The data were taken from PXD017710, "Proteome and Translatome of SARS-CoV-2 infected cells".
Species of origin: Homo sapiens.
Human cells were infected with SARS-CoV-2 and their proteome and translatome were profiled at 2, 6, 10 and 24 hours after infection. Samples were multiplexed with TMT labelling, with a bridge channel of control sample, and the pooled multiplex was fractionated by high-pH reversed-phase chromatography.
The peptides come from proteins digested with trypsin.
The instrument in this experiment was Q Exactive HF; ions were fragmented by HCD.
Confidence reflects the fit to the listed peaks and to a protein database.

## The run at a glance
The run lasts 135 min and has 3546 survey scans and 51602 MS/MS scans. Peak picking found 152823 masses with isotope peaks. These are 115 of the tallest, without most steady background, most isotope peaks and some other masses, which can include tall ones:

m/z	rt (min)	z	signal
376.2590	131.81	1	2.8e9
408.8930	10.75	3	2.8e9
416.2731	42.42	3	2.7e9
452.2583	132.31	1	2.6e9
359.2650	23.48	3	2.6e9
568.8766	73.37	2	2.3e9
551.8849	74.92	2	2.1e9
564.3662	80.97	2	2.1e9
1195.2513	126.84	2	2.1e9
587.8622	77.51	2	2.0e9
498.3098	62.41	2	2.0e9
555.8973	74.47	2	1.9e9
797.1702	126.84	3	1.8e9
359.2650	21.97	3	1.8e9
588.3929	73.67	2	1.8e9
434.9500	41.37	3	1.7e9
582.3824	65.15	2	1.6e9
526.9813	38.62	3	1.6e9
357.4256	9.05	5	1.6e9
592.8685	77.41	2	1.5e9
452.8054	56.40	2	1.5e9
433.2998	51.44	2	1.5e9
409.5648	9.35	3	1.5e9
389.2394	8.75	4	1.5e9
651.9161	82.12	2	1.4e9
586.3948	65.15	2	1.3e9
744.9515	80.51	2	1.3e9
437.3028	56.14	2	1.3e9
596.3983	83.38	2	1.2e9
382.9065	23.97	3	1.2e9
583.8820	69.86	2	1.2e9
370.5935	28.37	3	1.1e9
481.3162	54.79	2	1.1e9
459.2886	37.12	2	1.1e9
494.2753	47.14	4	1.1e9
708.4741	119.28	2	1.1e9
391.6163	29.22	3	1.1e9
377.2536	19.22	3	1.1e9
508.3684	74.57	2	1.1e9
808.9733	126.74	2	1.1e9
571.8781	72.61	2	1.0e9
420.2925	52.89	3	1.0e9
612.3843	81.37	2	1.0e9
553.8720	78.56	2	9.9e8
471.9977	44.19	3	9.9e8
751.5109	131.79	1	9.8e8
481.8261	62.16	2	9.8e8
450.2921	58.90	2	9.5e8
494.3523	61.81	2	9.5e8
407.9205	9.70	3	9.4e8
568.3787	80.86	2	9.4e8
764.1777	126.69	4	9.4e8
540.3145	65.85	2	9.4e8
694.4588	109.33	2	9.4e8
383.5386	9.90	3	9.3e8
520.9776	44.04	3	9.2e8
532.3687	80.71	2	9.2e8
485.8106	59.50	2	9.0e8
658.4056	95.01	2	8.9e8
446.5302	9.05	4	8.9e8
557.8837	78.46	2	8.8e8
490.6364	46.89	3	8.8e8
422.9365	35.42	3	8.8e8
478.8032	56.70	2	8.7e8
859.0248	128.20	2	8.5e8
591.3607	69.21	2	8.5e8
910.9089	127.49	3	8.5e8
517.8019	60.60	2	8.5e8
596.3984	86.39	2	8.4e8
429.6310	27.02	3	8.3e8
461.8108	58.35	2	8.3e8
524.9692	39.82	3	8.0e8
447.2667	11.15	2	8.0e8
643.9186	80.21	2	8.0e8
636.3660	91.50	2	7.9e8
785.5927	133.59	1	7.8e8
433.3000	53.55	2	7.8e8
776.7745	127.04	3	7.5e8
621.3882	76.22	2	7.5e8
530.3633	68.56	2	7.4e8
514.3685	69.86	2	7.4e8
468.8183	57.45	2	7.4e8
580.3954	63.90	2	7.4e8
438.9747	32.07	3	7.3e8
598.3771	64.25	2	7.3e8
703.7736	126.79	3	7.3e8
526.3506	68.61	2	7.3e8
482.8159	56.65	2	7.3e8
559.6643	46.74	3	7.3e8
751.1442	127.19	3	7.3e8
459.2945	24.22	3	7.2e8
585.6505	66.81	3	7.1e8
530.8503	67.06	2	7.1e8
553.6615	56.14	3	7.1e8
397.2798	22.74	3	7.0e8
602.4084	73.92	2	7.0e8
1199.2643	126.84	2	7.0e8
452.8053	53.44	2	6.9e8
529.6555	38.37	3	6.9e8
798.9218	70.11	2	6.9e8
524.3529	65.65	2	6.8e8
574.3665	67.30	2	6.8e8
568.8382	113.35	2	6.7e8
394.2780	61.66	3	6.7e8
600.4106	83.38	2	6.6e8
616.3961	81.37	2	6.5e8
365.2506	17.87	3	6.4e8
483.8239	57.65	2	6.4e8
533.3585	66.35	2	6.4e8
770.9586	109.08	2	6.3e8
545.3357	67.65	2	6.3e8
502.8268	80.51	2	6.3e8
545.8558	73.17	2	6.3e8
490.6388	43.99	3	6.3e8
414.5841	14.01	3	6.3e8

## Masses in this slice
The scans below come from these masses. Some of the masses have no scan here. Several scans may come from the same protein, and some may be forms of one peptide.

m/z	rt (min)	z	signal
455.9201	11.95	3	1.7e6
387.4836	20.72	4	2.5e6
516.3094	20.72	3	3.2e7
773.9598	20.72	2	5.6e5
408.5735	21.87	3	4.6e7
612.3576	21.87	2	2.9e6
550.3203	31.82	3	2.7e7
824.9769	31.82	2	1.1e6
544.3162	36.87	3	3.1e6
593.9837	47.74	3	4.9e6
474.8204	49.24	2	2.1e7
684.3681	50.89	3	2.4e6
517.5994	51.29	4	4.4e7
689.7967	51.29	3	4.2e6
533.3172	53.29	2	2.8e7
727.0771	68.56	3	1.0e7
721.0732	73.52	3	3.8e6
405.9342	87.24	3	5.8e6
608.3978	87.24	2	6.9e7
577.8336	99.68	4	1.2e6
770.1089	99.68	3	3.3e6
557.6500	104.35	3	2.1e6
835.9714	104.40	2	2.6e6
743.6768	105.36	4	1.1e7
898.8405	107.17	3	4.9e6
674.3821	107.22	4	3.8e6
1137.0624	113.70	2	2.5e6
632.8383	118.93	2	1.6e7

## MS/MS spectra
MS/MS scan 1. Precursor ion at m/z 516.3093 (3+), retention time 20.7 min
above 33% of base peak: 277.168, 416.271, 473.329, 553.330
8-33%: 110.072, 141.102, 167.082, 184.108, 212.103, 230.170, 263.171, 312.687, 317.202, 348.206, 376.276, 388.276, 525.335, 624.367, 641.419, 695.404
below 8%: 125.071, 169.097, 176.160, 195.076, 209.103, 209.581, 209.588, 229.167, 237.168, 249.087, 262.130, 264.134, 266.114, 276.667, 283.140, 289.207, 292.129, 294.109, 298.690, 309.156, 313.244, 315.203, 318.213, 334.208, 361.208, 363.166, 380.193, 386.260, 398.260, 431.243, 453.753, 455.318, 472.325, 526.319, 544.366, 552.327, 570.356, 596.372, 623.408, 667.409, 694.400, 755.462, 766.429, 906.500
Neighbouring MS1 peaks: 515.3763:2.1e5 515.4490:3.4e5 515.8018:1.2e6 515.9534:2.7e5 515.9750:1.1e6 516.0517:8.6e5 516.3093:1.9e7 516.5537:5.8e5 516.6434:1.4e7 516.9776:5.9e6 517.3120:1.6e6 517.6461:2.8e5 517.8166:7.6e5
Peak assignments:
110.07  imm. H
141.10  internal AP-CO
169.10  internal AP
184.11  internal PN-CO
209.10  internal HA
212.10  internal PN
230.17  whole tag
237.17  y2++
277.17  b3++
283.14  internal APN
289.21  a1
309.16  internal PNP
312.69  b4++
317.20  b1
348.21  b5++
376.28  y1
380.19  internal APNP
388.28  a2
398.26  b2-H2O
416.27  b2
453.75  b7++
455.32  y2-H2O
473.33  y2
525.34  a3
544.37  y3
553.33  b3
596.37  a4
623.41  y4-H2O
624.37  b4
641.42  y4
667.41  a5
695.40  b5
755.46  y5
906.50  b7
Assignment: [TMT6plex]-SVHAAPNPAPK[TMT6plex]
Est. probability: 0.99
Source protein: Cordon-bleu protein-like 1 (COBLL1, Q53SF7)

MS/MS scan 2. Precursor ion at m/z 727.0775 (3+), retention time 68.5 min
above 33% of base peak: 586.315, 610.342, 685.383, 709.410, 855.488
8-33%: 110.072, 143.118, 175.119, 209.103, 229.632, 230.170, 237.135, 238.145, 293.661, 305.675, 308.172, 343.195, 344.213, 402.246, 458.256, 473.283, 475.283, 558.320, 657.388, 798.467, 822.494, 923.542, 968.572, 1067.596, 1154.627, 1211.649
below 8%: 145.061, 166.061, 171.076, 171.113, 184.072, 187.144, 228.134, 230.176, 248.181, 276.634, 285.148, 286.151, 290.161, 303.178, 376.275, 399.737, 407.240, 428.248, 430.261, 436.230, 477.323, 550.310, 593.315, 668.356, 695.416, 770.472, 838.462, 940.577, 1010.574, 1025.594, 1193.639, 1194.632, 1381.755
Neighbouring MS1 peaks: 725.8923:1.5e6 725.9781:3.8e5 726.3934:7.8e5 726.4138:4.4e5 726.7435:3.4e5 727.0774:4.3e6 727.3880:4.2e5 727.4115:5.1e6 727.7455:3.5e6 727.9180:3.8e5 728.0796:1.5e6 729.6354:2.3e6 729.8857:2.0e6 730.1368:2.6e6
Peak assignments:
110.07  imm. H
143.12  internal LG-CO
145.06  internal GS
171.11  internal LG
175.12  y1
209.10  internal HA
228.13  internal QV
230.17  whole tag
237.14  internal VH
286.15  y2-NH3
303.18  y2
305.68  y5++
308.17  internal VHA
344.21  b1
402.25  y3
407.24  internal VHAV
430.26  a2
436.23  internal HAVQ
458.26  b2
473.28  y4
558.32  a3
586.32  b3
593.32  y5-NH3
610.34  y5
657.39  a4
668.36  b4-NH3
685.38  b4
709.41  y6
770.47  a5
798.47  b5
822.49  y7
838.46  b6-NH3
855.49  b6
923.54  y8
940.58  a7
968.57  b7
1010.57  y9
1025.59  b8
1067.60  y10
1154.63  y11
1193.64  y12-H2O
1194.63  y12-NH3
1211.65  y12
1381.76  y14
Assignment: [TMT6plex]-NNQVLGIGSGSTIVHAVQR
Est. probability: 0.99
Source protein: Ribose-5-phosphate isomerase (RPIA, P49247)

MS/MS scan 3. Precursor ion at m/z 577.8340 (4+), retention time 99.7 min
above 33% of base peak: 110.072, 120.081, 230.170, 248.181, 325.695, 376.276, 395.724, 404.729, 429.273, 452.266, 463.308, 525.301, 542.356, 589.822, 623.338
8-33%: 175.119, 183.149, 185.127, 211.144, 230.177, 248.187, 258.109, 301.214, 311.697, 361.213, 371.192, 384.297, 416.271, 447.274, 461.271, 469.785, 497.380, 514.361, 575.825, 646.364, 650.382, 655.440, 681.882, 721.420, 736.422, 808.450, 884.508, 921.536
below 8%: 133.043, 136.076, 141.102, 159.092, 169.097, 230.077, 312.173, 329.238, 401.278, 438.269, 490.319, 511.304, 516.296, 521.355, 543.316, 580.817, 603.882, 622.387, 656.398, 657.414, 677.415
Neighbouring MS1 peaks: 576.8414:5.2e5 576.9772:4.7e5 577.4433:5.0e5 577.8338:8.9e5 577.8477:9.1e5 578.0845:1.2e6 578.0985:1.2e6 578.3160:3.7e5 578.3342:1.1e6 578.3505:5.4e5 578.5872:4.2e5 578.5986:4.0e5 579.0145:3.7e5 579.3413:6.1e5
Peak assignments:
110.07  imm. H
133.04  imm. C(cam)
141.10  internal AP-CO
169.10  internal AP
183.15  internal PI-CO
185.13  internal LA
211.14  internal PI
230.17  whole tag
258.11  internal QE
312.17  y3++
325.70  b4++
329.24  b1
361.21  b5++
371.19  internal LQE
376.28  y1
395.72  b6-H2O++
404.73  b6++
416.27  b2
452.27  b7-H2O++
461.27  b7++
463.31  y2
516.30  b8-H2O++
525.30  b8++
580.82  b9-H2O++
589.82  b9++
622.39  a4
623.34  y3
646.36  b10++
650.38  b4
681.88  b11++
721.42  b5
736.42  y4
808.45  b6
921.54  b7
Assignment: [TMT6plex]-VSPHASLQELAPIIC[Carbamidomethyl]SK[TMT6plex]
Est. probability: 0.99
Source protein: Cordon-bleu protein-like 1 (COBLL1, Q53SF7)

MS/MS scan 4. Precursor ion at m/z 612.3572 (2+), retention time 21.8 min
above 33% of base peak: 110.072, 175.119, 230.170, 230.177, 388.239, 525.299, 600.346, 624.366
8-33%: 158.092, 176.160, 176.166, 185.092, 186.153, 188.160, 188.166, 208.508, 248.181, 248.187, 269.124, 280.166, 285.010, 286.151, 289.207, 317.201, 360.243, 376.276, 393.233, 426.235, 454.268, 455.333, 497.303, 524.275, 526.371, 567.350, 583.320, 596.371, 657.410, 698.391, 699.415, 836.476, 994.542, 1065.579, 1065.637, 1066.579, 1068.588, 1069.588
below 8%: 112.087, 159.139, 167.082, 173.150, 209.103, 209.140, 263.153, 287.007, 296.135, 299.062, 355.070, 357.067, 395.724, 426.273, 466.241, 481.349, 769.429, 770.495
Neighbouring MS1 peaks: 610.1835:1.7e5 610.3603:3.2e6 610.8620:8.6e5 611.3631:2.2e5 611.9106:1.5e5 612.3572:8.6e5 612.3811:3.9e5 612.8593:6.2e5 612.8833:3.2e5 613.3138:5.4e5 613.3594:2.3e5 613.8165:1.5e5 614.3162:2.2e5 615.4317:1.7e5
Peak assignments:
110.07  imm. H
112.09  imm. R-NH3
158.09  y1-NH3
167.08  internal PS-H2O
175.12  y1
185.09  internal PS
209.10  internal AH
230.17  whole tag
286.15  y2-NH3
289.21  a1
317.20  b1
360.24  a2
388.24  b2
395.72  b6-H2O++
426.24  internal PSLQ
497.30  a3
525.30  b3
583.32  y5-NH3
596.37  a4
600.35  y5
624.37  b4
699.42  y6
836.48  y7
Assignment: [TMT6plex]-SAHVPSLQR
Est. probability: 0.99
Source protein: Acetyl-coenzyme A synthetase, cytoplasmic (ACSS2, Q9NR19)

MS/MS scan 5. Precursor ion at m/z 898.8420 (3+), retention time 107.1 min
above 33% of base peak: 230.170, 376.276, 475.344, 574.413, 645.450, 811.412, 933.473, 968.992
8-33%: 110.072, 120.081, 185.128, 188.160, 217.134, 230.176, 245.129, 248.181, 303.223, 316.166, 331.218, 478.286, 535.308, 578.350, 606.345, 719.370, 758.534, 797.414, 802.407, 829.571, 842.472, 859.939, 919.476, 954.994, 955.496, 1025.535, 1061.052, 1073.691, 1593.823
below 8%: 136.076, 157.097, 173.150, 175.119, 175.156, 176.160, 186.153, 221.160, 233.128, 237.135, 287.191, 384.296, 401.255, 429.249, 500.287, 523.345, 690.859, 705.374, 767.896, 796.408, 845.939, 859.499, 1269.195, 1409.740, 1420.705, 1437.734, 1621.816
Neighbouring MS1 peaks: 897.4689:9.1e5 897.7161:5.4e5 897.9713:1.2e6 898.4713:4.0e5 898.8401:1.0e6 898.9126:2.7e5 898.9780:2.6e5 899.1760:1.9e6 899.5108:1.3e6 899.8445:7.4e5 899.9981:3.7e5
Peak assignments:
120.08  imm. F
136.08  imm. Y
185.13  internal AL
217.13  internal PF-CO
230.17  whole tag
245.13  internal PF
303.22  a1
316.17  internal PFA
331.22  b1
376.28  y1
429.25  internal PFAL
475.34  y2
478.29  b2
500.29  internal PFALA
535.31  b3
574.41  y3
578.35  a4
606.35  b4
645.45  y4
690.86  b11++
719.37  b12++
758.53  y5
767.90  b13++
802.41  b14-H2O++
811.41  b14++
829.57  y6
842.47  b6-NH3
859.50  b6
859.94  b15++
933.47  b16++
968.99  b17++
1025.54  b18++
1061.05  b19++
1073.69  y8
1409.74  a12
1420.71  b12-NH3
1437.73  b12
1593.82  a14
1621.82  b14
Assignment: [TMT6plex]-TFGAPRPYSSSGPSPFALAVVK[TMT6plex]
Est. probability: 0.99
Source protein: Cordon-bleu protein-like 1 (COBLL1, Q53SF7)

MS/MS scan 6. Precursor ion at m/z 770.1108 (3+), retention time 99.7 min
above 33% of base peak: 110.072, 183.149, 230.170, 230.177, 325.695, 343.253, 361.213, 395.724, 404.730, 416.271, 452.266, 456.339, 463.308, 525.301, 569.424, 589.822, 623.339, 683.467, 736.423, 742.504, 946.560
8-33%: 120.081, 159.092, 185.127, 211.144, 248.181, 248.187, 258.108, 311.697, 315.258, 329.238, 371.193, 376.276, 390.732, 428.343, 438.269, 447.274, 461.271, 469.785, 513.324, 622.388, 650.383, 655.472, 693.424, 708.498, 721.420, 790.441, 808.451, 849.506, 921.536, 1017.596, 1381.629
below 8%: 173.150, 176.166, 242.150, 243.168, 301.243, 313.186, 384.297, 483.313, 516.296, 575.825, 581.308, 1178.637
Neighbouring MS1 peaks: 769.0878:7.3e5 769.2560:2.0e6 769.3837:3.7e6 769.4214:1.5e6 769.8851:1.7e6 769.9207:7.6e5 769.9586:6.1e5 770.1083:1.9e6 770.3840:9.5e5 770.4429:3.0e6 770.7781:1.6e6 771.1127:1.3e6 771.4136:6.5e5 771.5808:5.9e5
The same neutral mass as scan 3, in a different charge state and at about the same time. Recurring here: that scan's b7, b7++, b8++, b9++, y1, y2, y3 and y4.
Peak assignments:
110.07  imm. H
183.15  internal PI-CO
185.13  internal LA
211.14  internal PI
230.17  whole tag
242.15  internal LQ
258.11  internal QE
301.24  a1
325.70  b4++
329.24  b1
361.21  b5++
371.19  internal LQE
376.28  y1
395.72  b6-H2O++
404.73  b6++
416.27  b2
452.27  b7-H2O++
461.27  b7++
463.31  y2
513.32  b3
516.30  b8-H2O++
525.30  b8++
581.31  b9-NH3++
589.82  b9++
622.39  a4
623.34  y3
650.38  b4
693.42  a5
721.42  b5
736.42  y4
790.44  b6-H2O
808.45  b6
849.51  y5
921.54  b7
946.56  y6
1017.60  y7
1178.64  b9
Assignment: [TMT6plex]-VSPHASLQELAPIIC[Carbamidomethyl]SK[TMT6plex]
Est. probability: 0.99
Source protein: Cordon-bleu protein-like 1 (COBLL1, Q53SF7)

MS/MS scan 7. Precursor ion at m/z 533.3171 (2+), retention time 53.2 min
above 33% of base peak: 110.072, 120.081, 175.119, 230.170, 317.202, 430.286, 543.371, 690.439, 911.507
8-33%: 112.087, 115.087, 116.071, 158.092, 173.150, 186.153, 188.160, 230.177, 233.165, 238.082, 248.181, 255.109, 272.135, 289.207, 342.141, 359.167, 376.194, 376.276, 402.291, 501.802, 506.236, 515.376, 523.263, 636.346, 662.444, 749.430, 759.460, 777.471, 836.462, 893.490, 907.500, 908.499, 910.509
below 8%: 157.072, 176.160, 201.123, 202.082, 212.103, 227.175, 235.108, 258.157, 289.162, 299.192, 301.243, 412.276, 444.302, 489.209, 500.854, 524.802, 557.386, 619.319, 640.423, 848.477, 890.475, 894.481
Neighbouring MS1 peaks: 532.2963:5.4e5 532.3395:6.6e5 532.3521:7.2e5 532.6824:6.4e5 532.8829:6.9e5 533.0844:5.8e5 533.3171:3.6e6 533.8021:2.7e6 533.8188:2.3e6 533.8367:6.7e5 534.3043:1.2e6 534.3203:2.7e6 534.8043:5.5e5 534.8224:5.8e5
Peak assignments:
112.09  imm. R-NH3
120.08  imm. F
158.09  y1-NH3
175.12  y1
202.08  internal SN
227.18  internal IL
230.17  whole tag
235.11  internal FS
272.14  y2-NH3
289.16  y2
289.21  a1
317.20  b1
359.17  y3-NH3
376.19  y3
402.29  a2
412.28  b2-H2O
430.29  b2
506.24  y4-NH3
515.38  a3
523.26  y4
524.80  precursor-NH3++
543.37  b3
619.32  y5-NH3
636.35  y5
662.44  a4
690.44  b4
749.43  y6
759.46  b5-H2O
777.47  b5
Assignment: [TMT6plex]-SILFSNR
Est. probability: 0.99
Source protein: Tetratricopeptide repeat protein 1 (TTC1, Q99614)

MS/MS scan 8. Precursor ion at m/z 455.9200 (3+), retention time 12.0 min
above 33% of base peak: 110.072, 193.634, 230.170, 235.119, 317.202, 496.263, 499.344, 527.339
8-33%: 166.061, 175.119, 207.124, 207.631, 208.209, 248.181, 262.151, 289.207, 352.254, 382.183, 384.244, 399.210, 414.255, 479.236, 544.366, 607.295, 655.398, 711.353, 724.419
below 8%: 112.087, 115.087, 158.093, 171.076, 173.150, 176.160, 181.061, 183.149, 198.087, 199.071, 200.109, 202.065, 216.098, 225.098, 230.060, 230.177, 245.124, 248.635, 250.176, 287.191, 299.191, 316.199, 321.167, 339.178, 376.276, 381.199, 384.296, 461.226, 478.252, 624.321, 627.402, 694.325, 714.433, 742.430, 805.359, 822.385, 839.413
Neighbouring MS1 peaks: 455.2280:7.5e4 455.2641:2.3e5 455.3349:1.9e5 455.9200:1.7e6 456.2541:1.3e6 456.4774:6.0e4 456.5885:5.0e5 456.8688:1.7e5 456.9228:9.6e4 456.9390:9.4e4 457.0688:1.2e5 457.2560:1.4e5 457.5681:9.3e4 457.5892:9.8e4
Peak assignments:
110.07  imm. H
112.09  imm. R-NH3
158.09  y1-NH3
175.12  y1
198.09  internal QS-H2O
200.11  y3++
207.12  internal PH-CO
216.10  internal QS
225.10  internal HS
230.17  whole tag
235.12  internal PH
245.12  y2-NH3
248.64  y4++
262.15  y2
289.21  a1
317.20  b1
381.20  y3-H2O
382.18  y3-NH3
399.21  y3
414.26  b2
478.25  y4-H2O
479.24  y4-NH3
496.26  y4
499.34  a3
527.34  b3
607.30  y5-NH3
624.32  y5
627.40  a4
655.40  b4
694.33  y6-NH3
711.35  y6
714.43  a5
724.42  b5-H2O
742.43  b5
822.39  y7-NH3
839.41  y7
Assignment: [TMT6plex]-SPLQSQPHSR
Est. probability: 0.99
Source protein: Ena/VASP-like protein (EVL, Q9UI08)

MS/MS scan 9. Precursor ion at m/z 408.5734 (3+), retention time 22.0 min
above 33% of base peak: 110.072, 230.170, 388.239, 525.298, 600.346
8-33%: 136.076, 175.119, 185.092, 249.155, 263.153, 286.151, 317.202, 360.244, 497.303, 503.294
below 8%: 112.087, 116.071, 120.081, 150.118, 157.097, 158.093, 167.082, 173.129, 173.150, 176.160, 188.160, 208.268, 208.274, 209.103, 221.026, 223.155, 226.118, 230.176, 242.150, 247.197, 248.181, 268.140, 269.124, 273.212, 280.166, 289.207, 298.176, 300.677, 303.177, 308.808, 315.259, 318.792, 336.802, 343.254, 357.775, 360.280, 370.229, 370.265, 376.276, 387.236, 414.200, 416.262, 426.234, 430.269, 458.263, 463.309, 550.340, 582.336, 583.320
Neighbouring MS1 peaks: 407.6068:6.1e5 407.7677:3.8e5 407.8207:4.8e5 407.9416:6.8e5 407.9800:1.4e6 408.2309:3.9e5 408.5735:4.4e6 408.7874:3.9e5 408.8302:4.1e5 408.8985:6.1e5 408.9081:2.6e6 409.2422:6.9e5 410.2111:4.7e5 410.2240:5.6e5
The same neutral mass as scan 4, in a different charge state and at about the same time. The peaks in common include that scan's b1, b2, b3, y1 and y5.
Peak assignments:
110.07  imm. H
112.09  imm. R-NH3
157.10  internal PS-CO
158.09  y1-NH3
167.08  internal PS-H2O
175.12  y1
185.09  internal PS
209.10  internal AH
230.17  whole tag
242.15  internal LQ
263.15  b3++
280.17  internal PSL-H2O
286.15  y2-NH3
289.21  a1
298.18  internal PSL
300.68  y5++
303.18  y2
317.20  b1
360.24  a2
370.23  b2-H2O
388.24  b2
416.26  y3
426.23  internal PSLQ
497.30  a3
503.29  y4
525.30  b3
582.34  y5-H2O
583.32  y5-NH3
600.35  y5
Assignment: [TMT6plex]-SAHVPSLQR
Est. probability: 0.99
Source protein: Acetyl-coenzyme A synthetase, cytoplasmic (ACSS2, Q9NR19)

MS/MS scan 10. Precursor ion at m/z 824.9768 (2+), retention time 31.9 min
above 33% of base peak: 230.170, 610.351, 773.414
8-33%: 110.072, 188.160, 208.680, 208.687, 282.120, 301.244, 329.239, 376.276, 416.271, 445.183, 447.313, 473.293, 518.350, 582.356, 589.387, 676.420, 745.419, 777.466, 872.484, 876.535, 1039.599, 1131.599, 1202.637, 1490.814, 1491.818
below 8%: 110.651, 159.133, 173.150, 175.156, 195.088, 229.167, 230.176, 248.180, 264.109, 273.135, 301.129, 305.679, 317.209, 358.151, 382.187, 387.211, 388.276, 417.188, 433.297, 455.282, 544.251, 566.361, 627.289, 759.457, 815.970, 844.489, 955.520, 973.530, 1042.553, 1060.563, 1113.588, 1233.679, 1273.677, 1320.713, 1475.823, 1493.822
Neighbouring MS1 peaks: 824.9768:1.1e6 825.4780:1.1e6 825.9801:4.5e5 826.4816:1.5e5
Peak assignments:
110.07  imm. H
195.09  internal GH
230.17  whole tag
264.11  internal SGH-H2O
273.14  internal HY-CO
282.12  internal SGH
301.13  internal HY
301.24  a1
329.24  b1
358.15  internal GHY
376.28  y1
388.28  a2
416.27  b2
445.18  internal SGHY
447.31  y2
455.28  b3-H2O
473.29  b3
518.35  y3
582.36  a4
589.39  y4
610.35  b4
676.42  y5
745.42  a5
759.46  y6-H2O
773.41  b5
777.47  y6
815.97  precursor-H2O++
844.49  a6
872.48  b6
876.54  y7
955.52  b7-H2O
973.53  b7
1039.60  y8
1042.55  b8-H2O
1060.56  b8
1113.59  b9-H2O
1131.60  b9
1202.64  b10
1233.68  y10
1273.68  b11
1320.71  y11
Assignment: [TMT6plex]-VSGHYVTSAAAK[TMT6plex]
Est. probability: 0.99
Source protein: Cordon-bleu protein-like 1 (COBLL1, Q53SF7)

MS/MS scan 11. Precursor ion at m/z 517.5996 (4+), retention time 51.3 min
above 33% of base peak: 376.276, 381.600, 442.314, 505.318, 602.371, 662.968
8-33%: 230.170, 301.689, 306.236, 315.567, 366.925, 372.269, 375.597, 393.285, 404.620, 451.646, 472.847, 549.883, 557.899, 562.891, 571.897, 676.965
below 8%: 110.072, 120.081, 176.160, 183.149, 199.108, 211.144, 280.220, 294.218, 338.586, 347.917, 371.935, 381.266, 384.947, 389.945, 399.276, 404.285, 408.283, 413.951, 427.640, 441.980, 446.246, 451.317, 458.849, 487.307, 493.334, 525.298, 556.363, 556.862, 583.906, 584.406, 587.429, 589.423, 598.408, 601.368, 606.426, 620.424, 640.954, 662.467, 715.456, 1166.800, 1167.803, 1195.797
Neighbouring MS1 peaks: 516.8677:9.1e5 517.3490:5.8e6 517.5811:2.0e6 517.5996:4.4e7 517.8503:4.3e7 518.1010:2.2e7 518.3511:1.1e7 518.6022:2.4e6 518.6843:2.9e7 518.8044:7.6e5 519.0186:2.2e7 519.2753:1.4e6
Peak assignments:
183.15  internal PI-CO
199.11  internal PT
211.14  internal PI
230.17  whole tag
294.22  b1++
301.69  y3++
315.57  b2+++
347.92  b3+++
376.28  y1
381.60  b4+++
413.95  b5+++
451.65  b6+++
472.85  b2++
487.31  y2-H2O
505.32  y2
556.36  internal K[TMT6plex]PT
562.89  b4-H2O++
571.90  b4++
587.43  b1
602.37  y3
620.42  b5++
676.97  b6++
715.46  y4
Assignment: [TMT6plex]-K[TMT6plex]K[TMT6plex]PTPIIPEK[TMT6plex]
Est. probability: 0.99
Source protein: Cordon-bleu protein-like 1 (COBLL1, Q53SF7)

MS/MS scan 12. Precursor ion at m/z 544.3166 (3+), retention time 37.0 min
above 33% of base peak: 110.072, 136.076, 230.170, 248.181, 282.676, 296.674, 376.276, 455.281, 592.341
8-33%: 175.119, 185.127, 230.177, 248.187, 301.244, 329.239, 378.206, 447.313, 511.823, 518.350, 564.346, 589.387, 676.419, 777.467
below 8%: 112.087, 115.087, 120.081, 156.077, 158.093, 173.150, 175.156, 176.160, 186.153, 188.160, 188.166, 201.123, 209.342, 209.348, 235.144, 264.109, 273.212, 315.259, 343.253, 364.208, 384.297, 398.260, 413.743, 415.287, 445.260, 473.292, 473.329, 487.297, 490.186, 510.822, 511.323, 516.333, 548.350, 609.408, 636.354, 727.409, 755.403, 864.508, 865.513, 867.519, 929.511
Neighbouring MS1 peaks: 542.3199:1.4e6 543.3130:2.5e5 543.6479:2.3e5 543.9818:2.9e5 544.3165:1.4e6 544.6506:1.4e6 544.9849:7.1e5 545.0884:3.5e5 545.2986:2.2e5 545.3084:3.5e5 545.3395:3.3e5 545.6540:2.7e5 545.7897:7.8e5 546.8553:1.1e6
Compared with scan 10, the neutral mass is about 18.01 Da lighter. Shared peaks include that scan's b1, y1, y2, y3, y4, y5 and y6. Moved by the same mass: scan 10's b2 to 398.26, b3 to 455.28, b4 to 592.34, b5 to 755.40.
Peak assignments:
110.07  imm. H
136.08  imm. Y
201.12  internal VT
230.17  whole tag
264.11  internal S[Dehydrated]GH
296.67  b4++
301.24  a1
329.24  b1
376.28  y1
378.21  b5++
398.26  b2
447.31  y2
455.28  b3
518.35  y3
564.35  a4
589.39  y4
592.34  b4
676.42  y5
727.41  a5
755.40  b5
777.47  y6
Assignment: [TMT6plex]-VS[Dehydrated]GHYVTSAAAK[TMT6plex]
Est. probability: 0.90
Source protein: Cordon-bleu protein-like 1 (COBLL1, Q53SF7)

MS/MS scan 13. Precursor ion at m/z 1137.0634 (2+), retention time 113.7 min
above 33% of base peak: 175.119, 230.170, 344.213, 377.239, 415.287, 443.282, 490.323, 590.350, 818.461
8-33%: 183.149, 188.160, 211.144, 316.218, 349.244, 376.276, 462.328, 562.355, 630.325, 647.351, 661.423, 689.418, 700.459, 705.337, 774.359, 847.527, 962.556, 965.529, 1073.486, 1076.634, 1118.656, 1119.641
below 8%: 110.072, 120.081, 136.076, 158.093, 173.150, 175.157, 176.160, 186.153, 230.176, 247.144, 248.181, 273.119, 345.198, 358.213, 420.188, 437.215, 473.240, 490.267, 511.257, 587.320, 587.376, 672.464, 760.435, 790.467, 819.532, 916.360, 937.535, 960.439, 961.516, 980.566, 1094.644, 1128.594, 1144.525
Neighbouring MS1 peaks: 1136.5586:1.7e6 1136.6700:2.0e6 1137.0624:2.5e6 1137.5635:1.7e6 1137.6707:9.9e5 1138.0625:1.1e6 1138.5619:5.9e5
Peak assignments: nothing assigned
Assignment: unidentified

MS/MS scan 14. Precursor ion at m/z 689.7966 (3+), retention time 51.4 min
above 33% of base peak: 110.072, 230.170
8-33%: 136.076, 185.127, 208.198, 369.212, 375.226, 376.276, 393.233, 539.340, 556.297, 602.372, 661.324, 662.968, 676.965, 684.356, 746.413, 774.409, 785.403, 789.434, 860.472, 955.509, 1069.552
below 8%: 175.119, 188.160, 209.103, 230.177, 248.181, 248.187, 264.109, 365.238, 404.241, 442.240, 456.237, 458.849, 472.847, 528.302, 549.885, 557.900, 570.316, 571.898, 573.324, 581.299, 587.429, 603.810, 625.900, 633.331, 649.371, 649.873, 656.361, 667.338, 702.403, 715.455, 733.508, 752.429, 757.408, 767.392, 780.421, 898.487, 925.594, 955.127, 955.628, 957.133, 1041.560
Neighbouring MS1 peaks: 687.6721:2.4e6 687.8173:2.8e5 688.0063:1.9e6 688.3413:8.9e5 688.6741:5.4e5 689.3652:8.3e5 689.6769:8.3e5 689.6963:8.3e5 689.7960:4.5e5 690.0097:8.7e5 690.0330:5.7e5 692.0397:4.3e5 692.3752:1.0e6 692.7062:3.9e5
Same neutral mass as scan 11, in a different charge state and at about the same time. The peaks in common include that scan's b1, b2++, b4++, b6++, y1, y3 and y4.
Peak assignments:
230.17  whole tag
376.28  y1
472.85  b2++
571.90  b4++
587.43  b1
602.37  y3
676.97  b6++
715.46  y4
733.51  b7++
925.59  y6
Assignment: [TMT6plex]-K[TMT6plex]K[TMT6plex]PTPIIPEK[TMT6plex]
Est. probability: 0.90
Source protein: Cordon-bleu protein-like 1 (COBLL1, Q53SF7)
Likely co-fragmented peptide: [TMT6plex]-YYQTIGNHASYYK[TMT6plex], 3+, precursor 689.36. Ions: y2 539.34, b2 556.30, b3 684.36, y3 702.40, b4 785.40, y4 789.43, y5 860.47, b5 898.49, b6 955.51, b7 1069.55

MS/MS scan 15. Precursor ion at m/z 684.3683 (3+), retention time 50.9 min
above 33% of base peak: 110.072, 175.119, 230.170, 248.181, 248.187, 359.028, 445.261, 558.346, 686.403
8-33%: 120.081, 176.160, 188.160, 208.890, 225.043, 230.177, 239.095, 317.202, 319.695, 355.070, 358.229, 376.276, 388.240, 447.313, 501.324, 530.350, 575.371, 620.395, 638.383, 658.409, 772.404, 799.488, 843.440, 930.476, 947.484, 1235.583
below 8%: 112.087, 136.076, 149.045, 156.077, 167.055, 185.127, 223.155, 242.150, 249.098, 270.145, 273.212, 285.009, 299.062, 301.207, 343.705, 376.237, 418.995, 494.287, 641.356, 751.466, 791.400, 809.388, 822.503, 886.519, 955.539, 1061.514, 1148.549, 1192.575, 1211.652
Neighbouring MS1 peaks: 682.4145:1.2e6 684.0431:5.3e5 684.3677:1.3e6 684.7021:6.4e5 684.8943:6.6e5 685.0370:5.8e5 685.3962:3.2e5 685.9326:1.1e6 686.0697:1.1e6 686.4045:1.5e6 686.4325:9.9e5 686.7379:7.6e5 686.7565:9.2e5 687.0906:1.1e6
Peak assignments:
112.09  imm. R-NH3
175.12  y1
230.17  whole tag
273.21  a1
301.21  b1
358.23  b2
445.26  b3
530.35  a4
558.35  b4
658.41  a5
686.40  b5
772.40  y7-NH3
799.49  b6
843.44  y8-NH3
886.52  b7
930.48  y9-NH3
955.54  b8-H2O
1061.51  y10-NH3
1148.55  y11-NH3
1235.58  y12-NH3
Assignment: [TMT6plex]-AGSLQLSSMSAGNSSLRR
Est. probability: 0.99
Source protein: Cordon-bleu protein-like 1 (COBLL1, Q53SF7)

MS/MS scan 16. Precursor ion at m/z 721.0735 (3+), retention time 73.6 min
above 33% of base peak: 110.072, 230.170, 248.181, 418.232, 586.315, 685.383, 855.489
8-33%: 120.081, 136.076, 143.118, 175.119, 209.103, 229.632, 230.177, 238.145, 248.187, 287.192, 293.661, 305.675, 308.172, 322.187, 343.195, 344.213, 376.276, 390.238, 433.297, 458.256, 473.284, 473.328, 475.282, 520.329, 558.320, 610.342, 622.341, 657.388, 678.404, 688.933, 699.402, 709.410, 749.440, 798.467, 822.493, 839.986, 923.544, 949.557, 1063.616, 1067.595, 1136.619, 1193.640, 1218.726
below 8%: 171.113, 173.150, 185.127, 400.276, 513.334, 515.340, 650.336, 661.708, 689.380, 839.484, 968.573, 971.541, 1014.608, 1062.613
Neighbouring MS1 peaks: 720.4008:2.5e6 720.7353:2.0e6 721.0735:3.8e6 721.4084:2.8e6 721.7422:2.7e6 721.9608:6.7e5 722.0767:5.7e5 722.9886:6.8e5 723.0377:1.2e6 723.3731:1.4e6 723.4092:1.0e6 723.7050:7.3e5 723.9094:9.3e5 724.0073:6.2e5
Against scan 2, the neutral mass is about 18.01 Da lighter. Recurring here: that scan's y1, y4, y5, y5++, y6, y7, y8 and y10. Moved by the same mass: that scan's y11 to 1136.62, y12 to 1193.64.
Peak assignments:
110.07  imm. H
143.12  internal LG-CO
171.11  internal LG
175.12  y1
209.10  internal HA
230.17  whole tag
305.68  y5++
308.17  internal VHA
344.21  b1
458.26  b2
473.28  y4
558.32  a3
586.32  b3
610.34  y5
657.39  a4
685.38  b4
709.41  y6
798.47  b5
822.49  y7
855.49  b6
923.54  y8
968.57  b7
1067.60  y10
1136.62  y11
1193.64  y12
Assignment: [TMT6plex]-NNQVLGIGS[Dehydrated]GSTIVHAVQR
Est. probability: 0.85
Other contenders: anything else 0.15
Source protein: Ribose-5-phosphate isomerase (RPIA, P49247)

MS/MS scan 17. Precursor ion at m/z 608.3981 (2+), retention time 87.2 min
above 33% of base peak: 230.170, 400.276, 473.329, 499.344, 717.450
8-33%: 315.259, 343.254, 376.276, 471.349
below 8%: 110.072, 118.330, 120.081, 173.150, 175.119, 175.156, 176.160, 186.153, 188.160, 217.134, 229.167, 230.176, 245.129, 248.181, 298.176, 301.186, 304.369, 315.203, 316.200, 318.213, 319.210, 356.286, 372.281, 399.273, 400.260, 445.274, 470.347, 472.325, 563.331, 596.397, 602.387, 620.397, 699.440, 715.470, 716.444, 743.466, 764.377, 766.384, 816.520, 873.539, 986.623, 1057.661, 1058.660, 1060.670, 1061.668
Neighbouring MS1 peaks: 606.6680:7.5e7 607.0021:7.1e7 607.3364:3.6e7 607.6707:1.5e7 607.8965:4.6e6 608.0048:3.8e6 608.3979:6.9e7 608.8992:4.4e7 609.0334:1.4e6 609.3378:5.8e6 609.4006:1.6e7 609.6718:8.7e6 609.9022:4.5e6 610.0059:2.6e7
Peak assignments:
120.08  imm. F
217.13  internal PF-CO
230.17  whole tag
245.13  internal PF
315.26  a1
343.25  b1
372.28  a2
376.28  y1
400.28  b2
471.35  a3
473.33  y2
499.34  b3
596.40  b4
602.39  y3-H2O
620.40  y3
699.44  y4-H2O
715.47  a5
717.45  y4
743.47  b5
816.52  y5
873.54  y6
Assignment: [TMT6plex]-IGVPFPK[TMT6plex]
Est. probability: 0.99
Source protein: MOB kinase activator 1A (MOB1A, Q9H8S9) (or a close relative)

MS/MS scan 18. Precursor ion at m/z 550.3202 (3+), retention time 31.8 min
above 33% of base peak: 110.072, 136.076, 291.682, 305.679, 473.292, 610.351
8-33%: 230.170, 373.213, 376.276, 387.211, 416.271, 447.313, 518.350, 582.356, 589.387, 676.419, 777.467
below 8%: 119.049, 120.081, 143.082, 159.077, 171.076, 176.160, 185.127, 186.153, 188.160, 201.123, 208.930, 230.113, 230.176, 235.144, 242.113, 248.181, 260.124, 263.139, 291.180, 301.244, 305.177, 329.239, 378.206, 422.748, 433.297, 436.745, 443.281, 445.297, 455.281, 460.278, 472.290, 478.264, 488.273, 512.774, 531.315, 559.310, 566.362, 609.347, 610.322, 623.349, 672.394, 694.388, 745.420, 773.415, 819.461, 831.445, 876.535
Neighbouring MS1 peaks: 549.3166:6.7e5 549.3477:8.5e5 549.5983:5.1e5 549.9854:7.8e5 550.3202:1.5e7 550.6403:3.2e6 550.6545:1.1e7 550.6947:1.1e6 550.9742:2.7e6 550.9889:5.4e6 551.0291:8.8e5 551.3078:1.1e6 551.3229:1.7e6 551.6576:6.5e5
The same neutral mass as scan 10, in a different charge state and at about the same time. The peaks in common include that scan's b5, y1, y2, y3, y4, y5, y6 and y7.
Peak assignments:
110.07  imm. H
136.08  imm. Y
143.08  internal AA
159.08  internal SA
201.12  internal VT
230.11  internal SAA
230.17  whole tag
235.14  internal YV-CO
242.11  internal TSA-H2O
260.12  internal TSA
263.14  internal YV
301.24  a1
305.68  b4++
329.24  b1
376.28  y1
378.21  b5-H2O++
387.21  b5++
416.27  b2
436.75  b6++
445.30  a3
447.31  y2
455.28  b3-H2O
473.29  b3
478.26  b7-H2O++
518.35  y3
582.36  a4
589.39  y4
610.35  b4
676.42  y5
745.42  a5
773.42  b5
777.47  y6
876.54  y7
Assignment: [TMT6plex]-VSGHYVTSAAAK[TMT6plex]
Est. probability: 0.99
Source protein: Cordon-bleu protein-like 1 (COBLL1, Q53SF7)

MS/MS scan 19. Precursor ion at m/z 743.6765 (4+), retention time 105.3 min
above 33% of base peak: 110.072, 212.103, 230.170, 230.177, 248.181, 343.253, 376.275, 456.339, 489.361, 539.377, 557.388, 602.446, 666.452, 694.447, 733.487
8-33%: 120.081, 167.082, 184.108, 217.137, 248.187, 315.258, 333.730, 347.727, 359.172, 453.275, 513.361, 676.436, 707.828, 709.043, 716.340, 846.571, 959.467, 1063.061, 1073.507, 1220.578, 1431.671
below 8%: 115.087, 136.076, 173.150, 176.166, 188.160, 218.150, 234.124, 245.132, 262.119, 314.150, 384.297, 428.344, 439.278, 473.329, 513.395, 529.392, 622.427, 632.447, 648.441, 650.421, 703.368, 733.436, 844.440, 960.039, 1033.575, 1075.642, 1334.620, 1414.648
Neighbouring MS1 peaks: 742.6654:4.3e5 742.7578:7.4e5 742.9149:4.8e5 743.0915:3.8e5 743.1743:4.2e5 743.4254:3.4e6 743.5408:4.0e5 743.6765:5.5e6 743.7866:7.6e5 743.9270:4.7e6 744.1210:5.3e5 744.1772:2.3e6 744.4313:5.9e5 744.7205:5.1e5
Peak assignments: nothing assigned
Assignment: unknown

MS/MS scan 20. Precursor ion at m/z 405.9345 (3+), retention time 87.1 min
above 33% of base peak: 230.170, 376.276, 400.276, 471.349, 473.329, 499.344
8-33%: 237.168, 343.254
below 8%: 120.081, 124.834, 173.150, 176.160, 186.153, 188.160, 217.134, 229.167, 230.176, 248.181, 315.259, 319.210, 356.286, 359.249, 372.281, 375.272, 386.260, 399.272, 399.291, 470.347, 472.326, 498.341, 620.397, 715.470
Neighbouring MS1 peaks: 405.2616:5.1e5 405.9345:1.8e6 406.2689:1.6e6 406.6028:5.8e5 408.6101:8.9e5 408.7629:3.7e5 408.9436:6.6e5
Same neutral mass as scan 17, at another charge and at about the same time. Shared peaks include scan 17's b1, b2, b3, y1, y2 and y3.
Peak assignments:
120.08  imm. F
230.17  whole tag
237.17  y2++
315.26  a1
343.25  b1
359.25  y1-NH3
372.28  a2
376.28  y1
400.28  b2
471.35  a3
473.33  y2
499.34  b3
620.40  y3
Assignment: [TMT6plex]-IGVPFPK[TMT6plex]
Est. probability: 0.99
Source protein: MOB kinase activator 1A (MOB1A, Q9H8S9) (or a close relative)

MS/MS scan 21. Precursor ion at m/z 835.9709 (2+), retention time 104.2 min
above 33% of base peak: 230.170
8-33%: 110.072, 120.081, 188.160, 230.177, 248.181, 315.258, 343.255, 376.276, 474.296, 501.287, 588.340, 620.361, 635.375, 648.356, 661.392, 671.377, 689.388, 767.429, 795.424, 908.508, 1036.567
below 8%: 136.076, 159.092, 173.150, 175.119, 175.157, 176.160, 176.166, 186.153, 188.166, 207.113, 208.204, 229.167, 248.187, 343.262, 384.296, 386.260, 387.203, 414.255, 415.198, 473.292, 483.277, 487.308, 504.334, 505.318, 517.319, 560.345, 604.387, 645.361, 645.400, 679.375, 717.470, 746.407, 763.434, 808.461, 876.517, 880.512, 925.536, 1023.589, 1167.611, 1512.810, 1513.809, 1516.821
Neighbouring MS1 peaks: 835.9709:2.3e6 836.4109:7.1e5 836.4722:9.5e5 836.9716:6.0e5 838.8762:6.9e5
Peak assignments:
120.08  imm. F
230.17  whole tag
376.28  y1
386.26  a2
414.26  b2
473.29  a3
483.28  b3-H2O
487.31  y2-NH3
501.29  b3
504.33  y2
620.36  a4
635.38  y3
648.36  b4
746.41  y4-NH3
763.43  y4
767.43  a5
795.42  b5
876.52  y5
880.51  a6
908.51  b6
1023.59  y6
1036.57  b7
1167.61  b8
Assignment: [TMT6plex]-PSSFFLQMQK[TMT6plex]
Est. probability: 0.99
Source protein: Cordon-bleu protein-like 1 (COBLL1, Q53SF7)

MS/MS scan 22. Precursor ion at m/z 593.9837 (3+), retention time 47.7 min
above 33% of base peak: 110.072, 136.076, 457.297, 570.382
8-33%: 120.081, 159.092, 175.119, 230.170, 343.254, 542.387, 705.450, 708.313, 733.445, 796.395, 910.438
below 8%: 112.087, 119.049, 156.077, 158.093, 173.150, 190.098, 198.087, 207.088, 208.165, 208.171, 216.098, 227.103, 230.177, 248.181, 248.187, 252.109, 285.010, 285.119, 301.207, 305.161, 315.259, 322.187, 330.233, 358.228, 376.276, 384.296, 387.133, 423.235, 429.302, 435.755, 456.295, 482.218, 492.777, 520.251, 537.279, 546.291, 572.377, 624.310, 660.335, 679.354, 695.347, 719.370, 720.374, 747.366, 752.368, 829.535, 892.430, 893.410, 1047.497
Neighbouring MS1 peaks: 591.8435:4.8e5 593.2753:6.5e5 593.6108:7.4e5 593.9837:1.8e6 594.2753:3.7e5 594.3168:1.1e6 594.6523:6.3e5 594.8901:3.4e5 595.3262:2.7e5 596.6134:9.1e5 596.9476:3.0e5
Peak assignments:
110.07  imm. H
112.09  imm. R-NH3
120.08  imm. F
136.08  imm. Y
158.09  y1-NH3
175.12  y1
198.09  internal NT-H2O
216.10  internal NT
230.17  whole tag
252.11  internal HN
305.16  y2-NH3
315.26  a1
322.19  y2
343.25  b1
423.24  y3
429.30  a2
435.76  b5++
457.30  b2
492.78  b6++
520.25  y4-NH3
537.28  y4
542.39  a3
570.38  b3
624.31  y5
679.35  b10++
695.35  y6
705.45  a4
733.45  b4
796.40  y7
892.43  y8-H2O
893.41  y8-NH3
910.44  y8
1047.50  y9
Assignment: [TMT6plex]-INIYHNTASNTFR
Est. probability: 0.99
Source protein: Ena/VASP-like protein (EVL, Q9UI08)

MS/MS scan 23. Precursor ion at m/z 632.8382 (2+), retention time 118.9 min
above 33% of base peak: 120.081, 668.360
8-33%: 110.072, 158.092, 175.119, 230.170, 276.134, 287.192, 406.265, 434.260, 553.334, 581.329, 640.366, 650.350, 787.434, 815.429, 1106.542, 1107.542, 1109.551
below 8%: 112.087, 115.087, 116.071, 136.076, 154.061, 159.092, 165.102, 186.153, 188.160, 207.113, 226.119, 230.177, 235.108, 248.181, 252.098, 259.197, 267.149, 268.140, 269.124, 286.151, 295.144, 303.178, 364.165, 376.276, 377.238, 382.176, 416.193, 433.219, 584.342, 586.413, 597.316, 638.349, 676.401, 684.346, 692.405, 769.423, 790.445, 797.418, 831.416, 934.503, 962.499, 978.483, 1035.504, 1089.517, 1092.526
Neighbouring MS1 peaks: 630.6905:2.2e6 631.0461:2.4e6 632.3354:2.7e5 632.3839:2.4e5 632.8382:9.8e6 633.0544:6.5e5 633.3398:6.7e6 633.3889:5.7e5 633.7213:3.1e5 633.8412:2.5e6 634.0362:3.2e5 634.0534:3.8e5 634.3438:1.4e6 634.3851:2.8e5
Peak assignments:
112.09  imm. R-NH3
120.08  imm. F
158.09  y1-NH3
175.12  y1
207.11  internal FS-CO
230.17  whole tag
235.11  internal FS
259.20  a1
267.15  internal FF-CO
276.13  internal FQ
286.15  y2-NH3
287.19  b1
295.14  internal FF
303.18  y2
364.17  internal FFS-H2O
382.18  internal FFS
406.27  a2
433.22  y3-NH3
434.26  b2
553.33  a3
581.33  b3
597.32  y4
640.37  a4
650.35  b4-H2O
668.36  b4
684.35  y5
787.43  a5
797.42  b5-H2O
815.43  b5
831.42  y6
934.50  a6
962.50  b6
978.48  y7
Assignment: [TMT6plex]-GFFSFFQR
Est. probability: 0.99
Source protein: Cordon-bleu protein-like 1 (COBLL1, Q53SF7)

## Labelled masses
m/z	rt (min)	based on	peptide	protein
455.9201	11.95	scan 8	[TMT6plex]-SPLQSQPHSR	EVL
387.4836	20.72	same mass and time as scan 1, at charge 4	[TMT6plex]-SVHAAPNPAPK[TMT6plex]	COBLL1
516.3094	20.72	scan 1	[TMT6plex]-SVHAAPNPAPK[TMT6plex]	COBLL1
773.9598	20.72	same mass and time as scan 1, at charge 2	[TMT6plex]-SVHAAPNPAPK[TMT6plex]	COBLL1
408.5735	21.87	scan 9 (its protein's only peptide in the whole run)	[TMT6plex]-SAHVPSLQR	ACSS2 (rests on one peptide)
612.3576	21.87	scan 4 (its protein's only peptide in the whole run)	[TMT6plex]-SAHVPSLQR	ACSS2 (rests on one peptide)
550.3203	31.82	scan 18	[TMT6plex]-VSGHYVTSAAAK[TMT6plex]	COBLL1
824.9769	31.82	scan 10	[TMT6plex]-VSGHYVTSAAAK[TMT6plex]	COBLL1
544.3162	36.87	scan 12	[TMT6plex]-VS[Dehydrated]GHYVTSAAAK[TMT6plex]	COBLL1
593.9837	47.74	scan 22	[TMT6plex]-INIYHNTASNTFR	EVL
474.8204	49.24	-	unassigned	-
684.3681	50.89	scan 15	[TMT6plex]-AGSLQLSSMSAGNSSLRR	COBLL1
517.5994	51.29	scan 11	[TMT6plex]-K[TMT6plex]K[TMT6plex]PTPIIPEK[TMT6plex]	COBLL1
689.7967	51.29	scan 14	[TMT6plex]-K[TMT6plex]K[TMT6plex]PTPIIPEK[TMT6plex]	COBLL1
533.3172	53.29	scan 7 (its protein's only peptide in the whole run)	[TMT6plex]-SILFSNR	TTC1 (rests on one peptide)
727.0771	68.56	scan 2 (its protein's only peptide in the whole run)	[TMT6plex]-NNQVLGIGSGSTIVHAVQR	RPIA (rests on one peptide)
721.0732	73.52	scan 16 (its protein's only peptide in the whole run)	[TMT6plex]-NNQVLGIGS[Dehydrated]GSTIVHAVQR	RPIA (rests on one peptide)
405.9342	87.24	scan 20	[TMT6plex]-IGVPFPK[TMT6plex]	MOB1A (or a close relative)
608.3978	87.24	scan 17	[TMT6plex]-IGVPFPK[TMT6plex]	MOB1A (or a close relative)
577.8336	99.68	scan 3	[TMT6plex]-VSPHASLQELAPIIC[Carbamidomethyl]SK[TMT6plex]	COBLL1
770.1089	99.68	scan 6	[TMT6plex]-VSPHASLQELAPIIC[Carbamidomethyl]SK[TMT6plex]	COBLL1
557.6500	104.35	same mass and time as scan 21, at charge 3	[TMT6plex]-PSSFFLQMQK[TMT6plex]	COBLL1
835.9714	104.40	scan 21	[TMT6plex]-PSSFFLQMQK[TMT6plex]	COBLL1
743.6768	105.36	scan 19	unassigned	-
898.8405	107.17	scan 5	[TMT6plex]-TFGAPRPYSSSGPSPFALAVVK[TMT6plex]	COBLL1
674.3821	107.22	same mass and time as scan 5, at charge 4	[TMT6plex]-TFGAPRPYSSSGPSPFALAVVK[TMT6plex]	COBLL1
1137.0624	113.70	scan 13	unassigned	-
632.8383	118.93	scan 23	[TMT6plex]-GFFSFFQR	COBLL1

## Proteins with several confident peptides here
- Scans 1, 3, 5, 6, 10, 11, 12, 14, 15, 18, 21 and 23: 8 peptides of Cordon-bleu protein-like 1 (COBLL1, Q53SF7). These scans cover residues 136-145, 163-179, 239-246, 342-359, 864-873, 875-897 and 973-994 of its 1128 residues.
- Scans 8 and 22: 2 peptides of Ena/VASP-like protein (EVL, Q9UI08). These scans cover residues 36-48 and 354-363 of its 416 residues.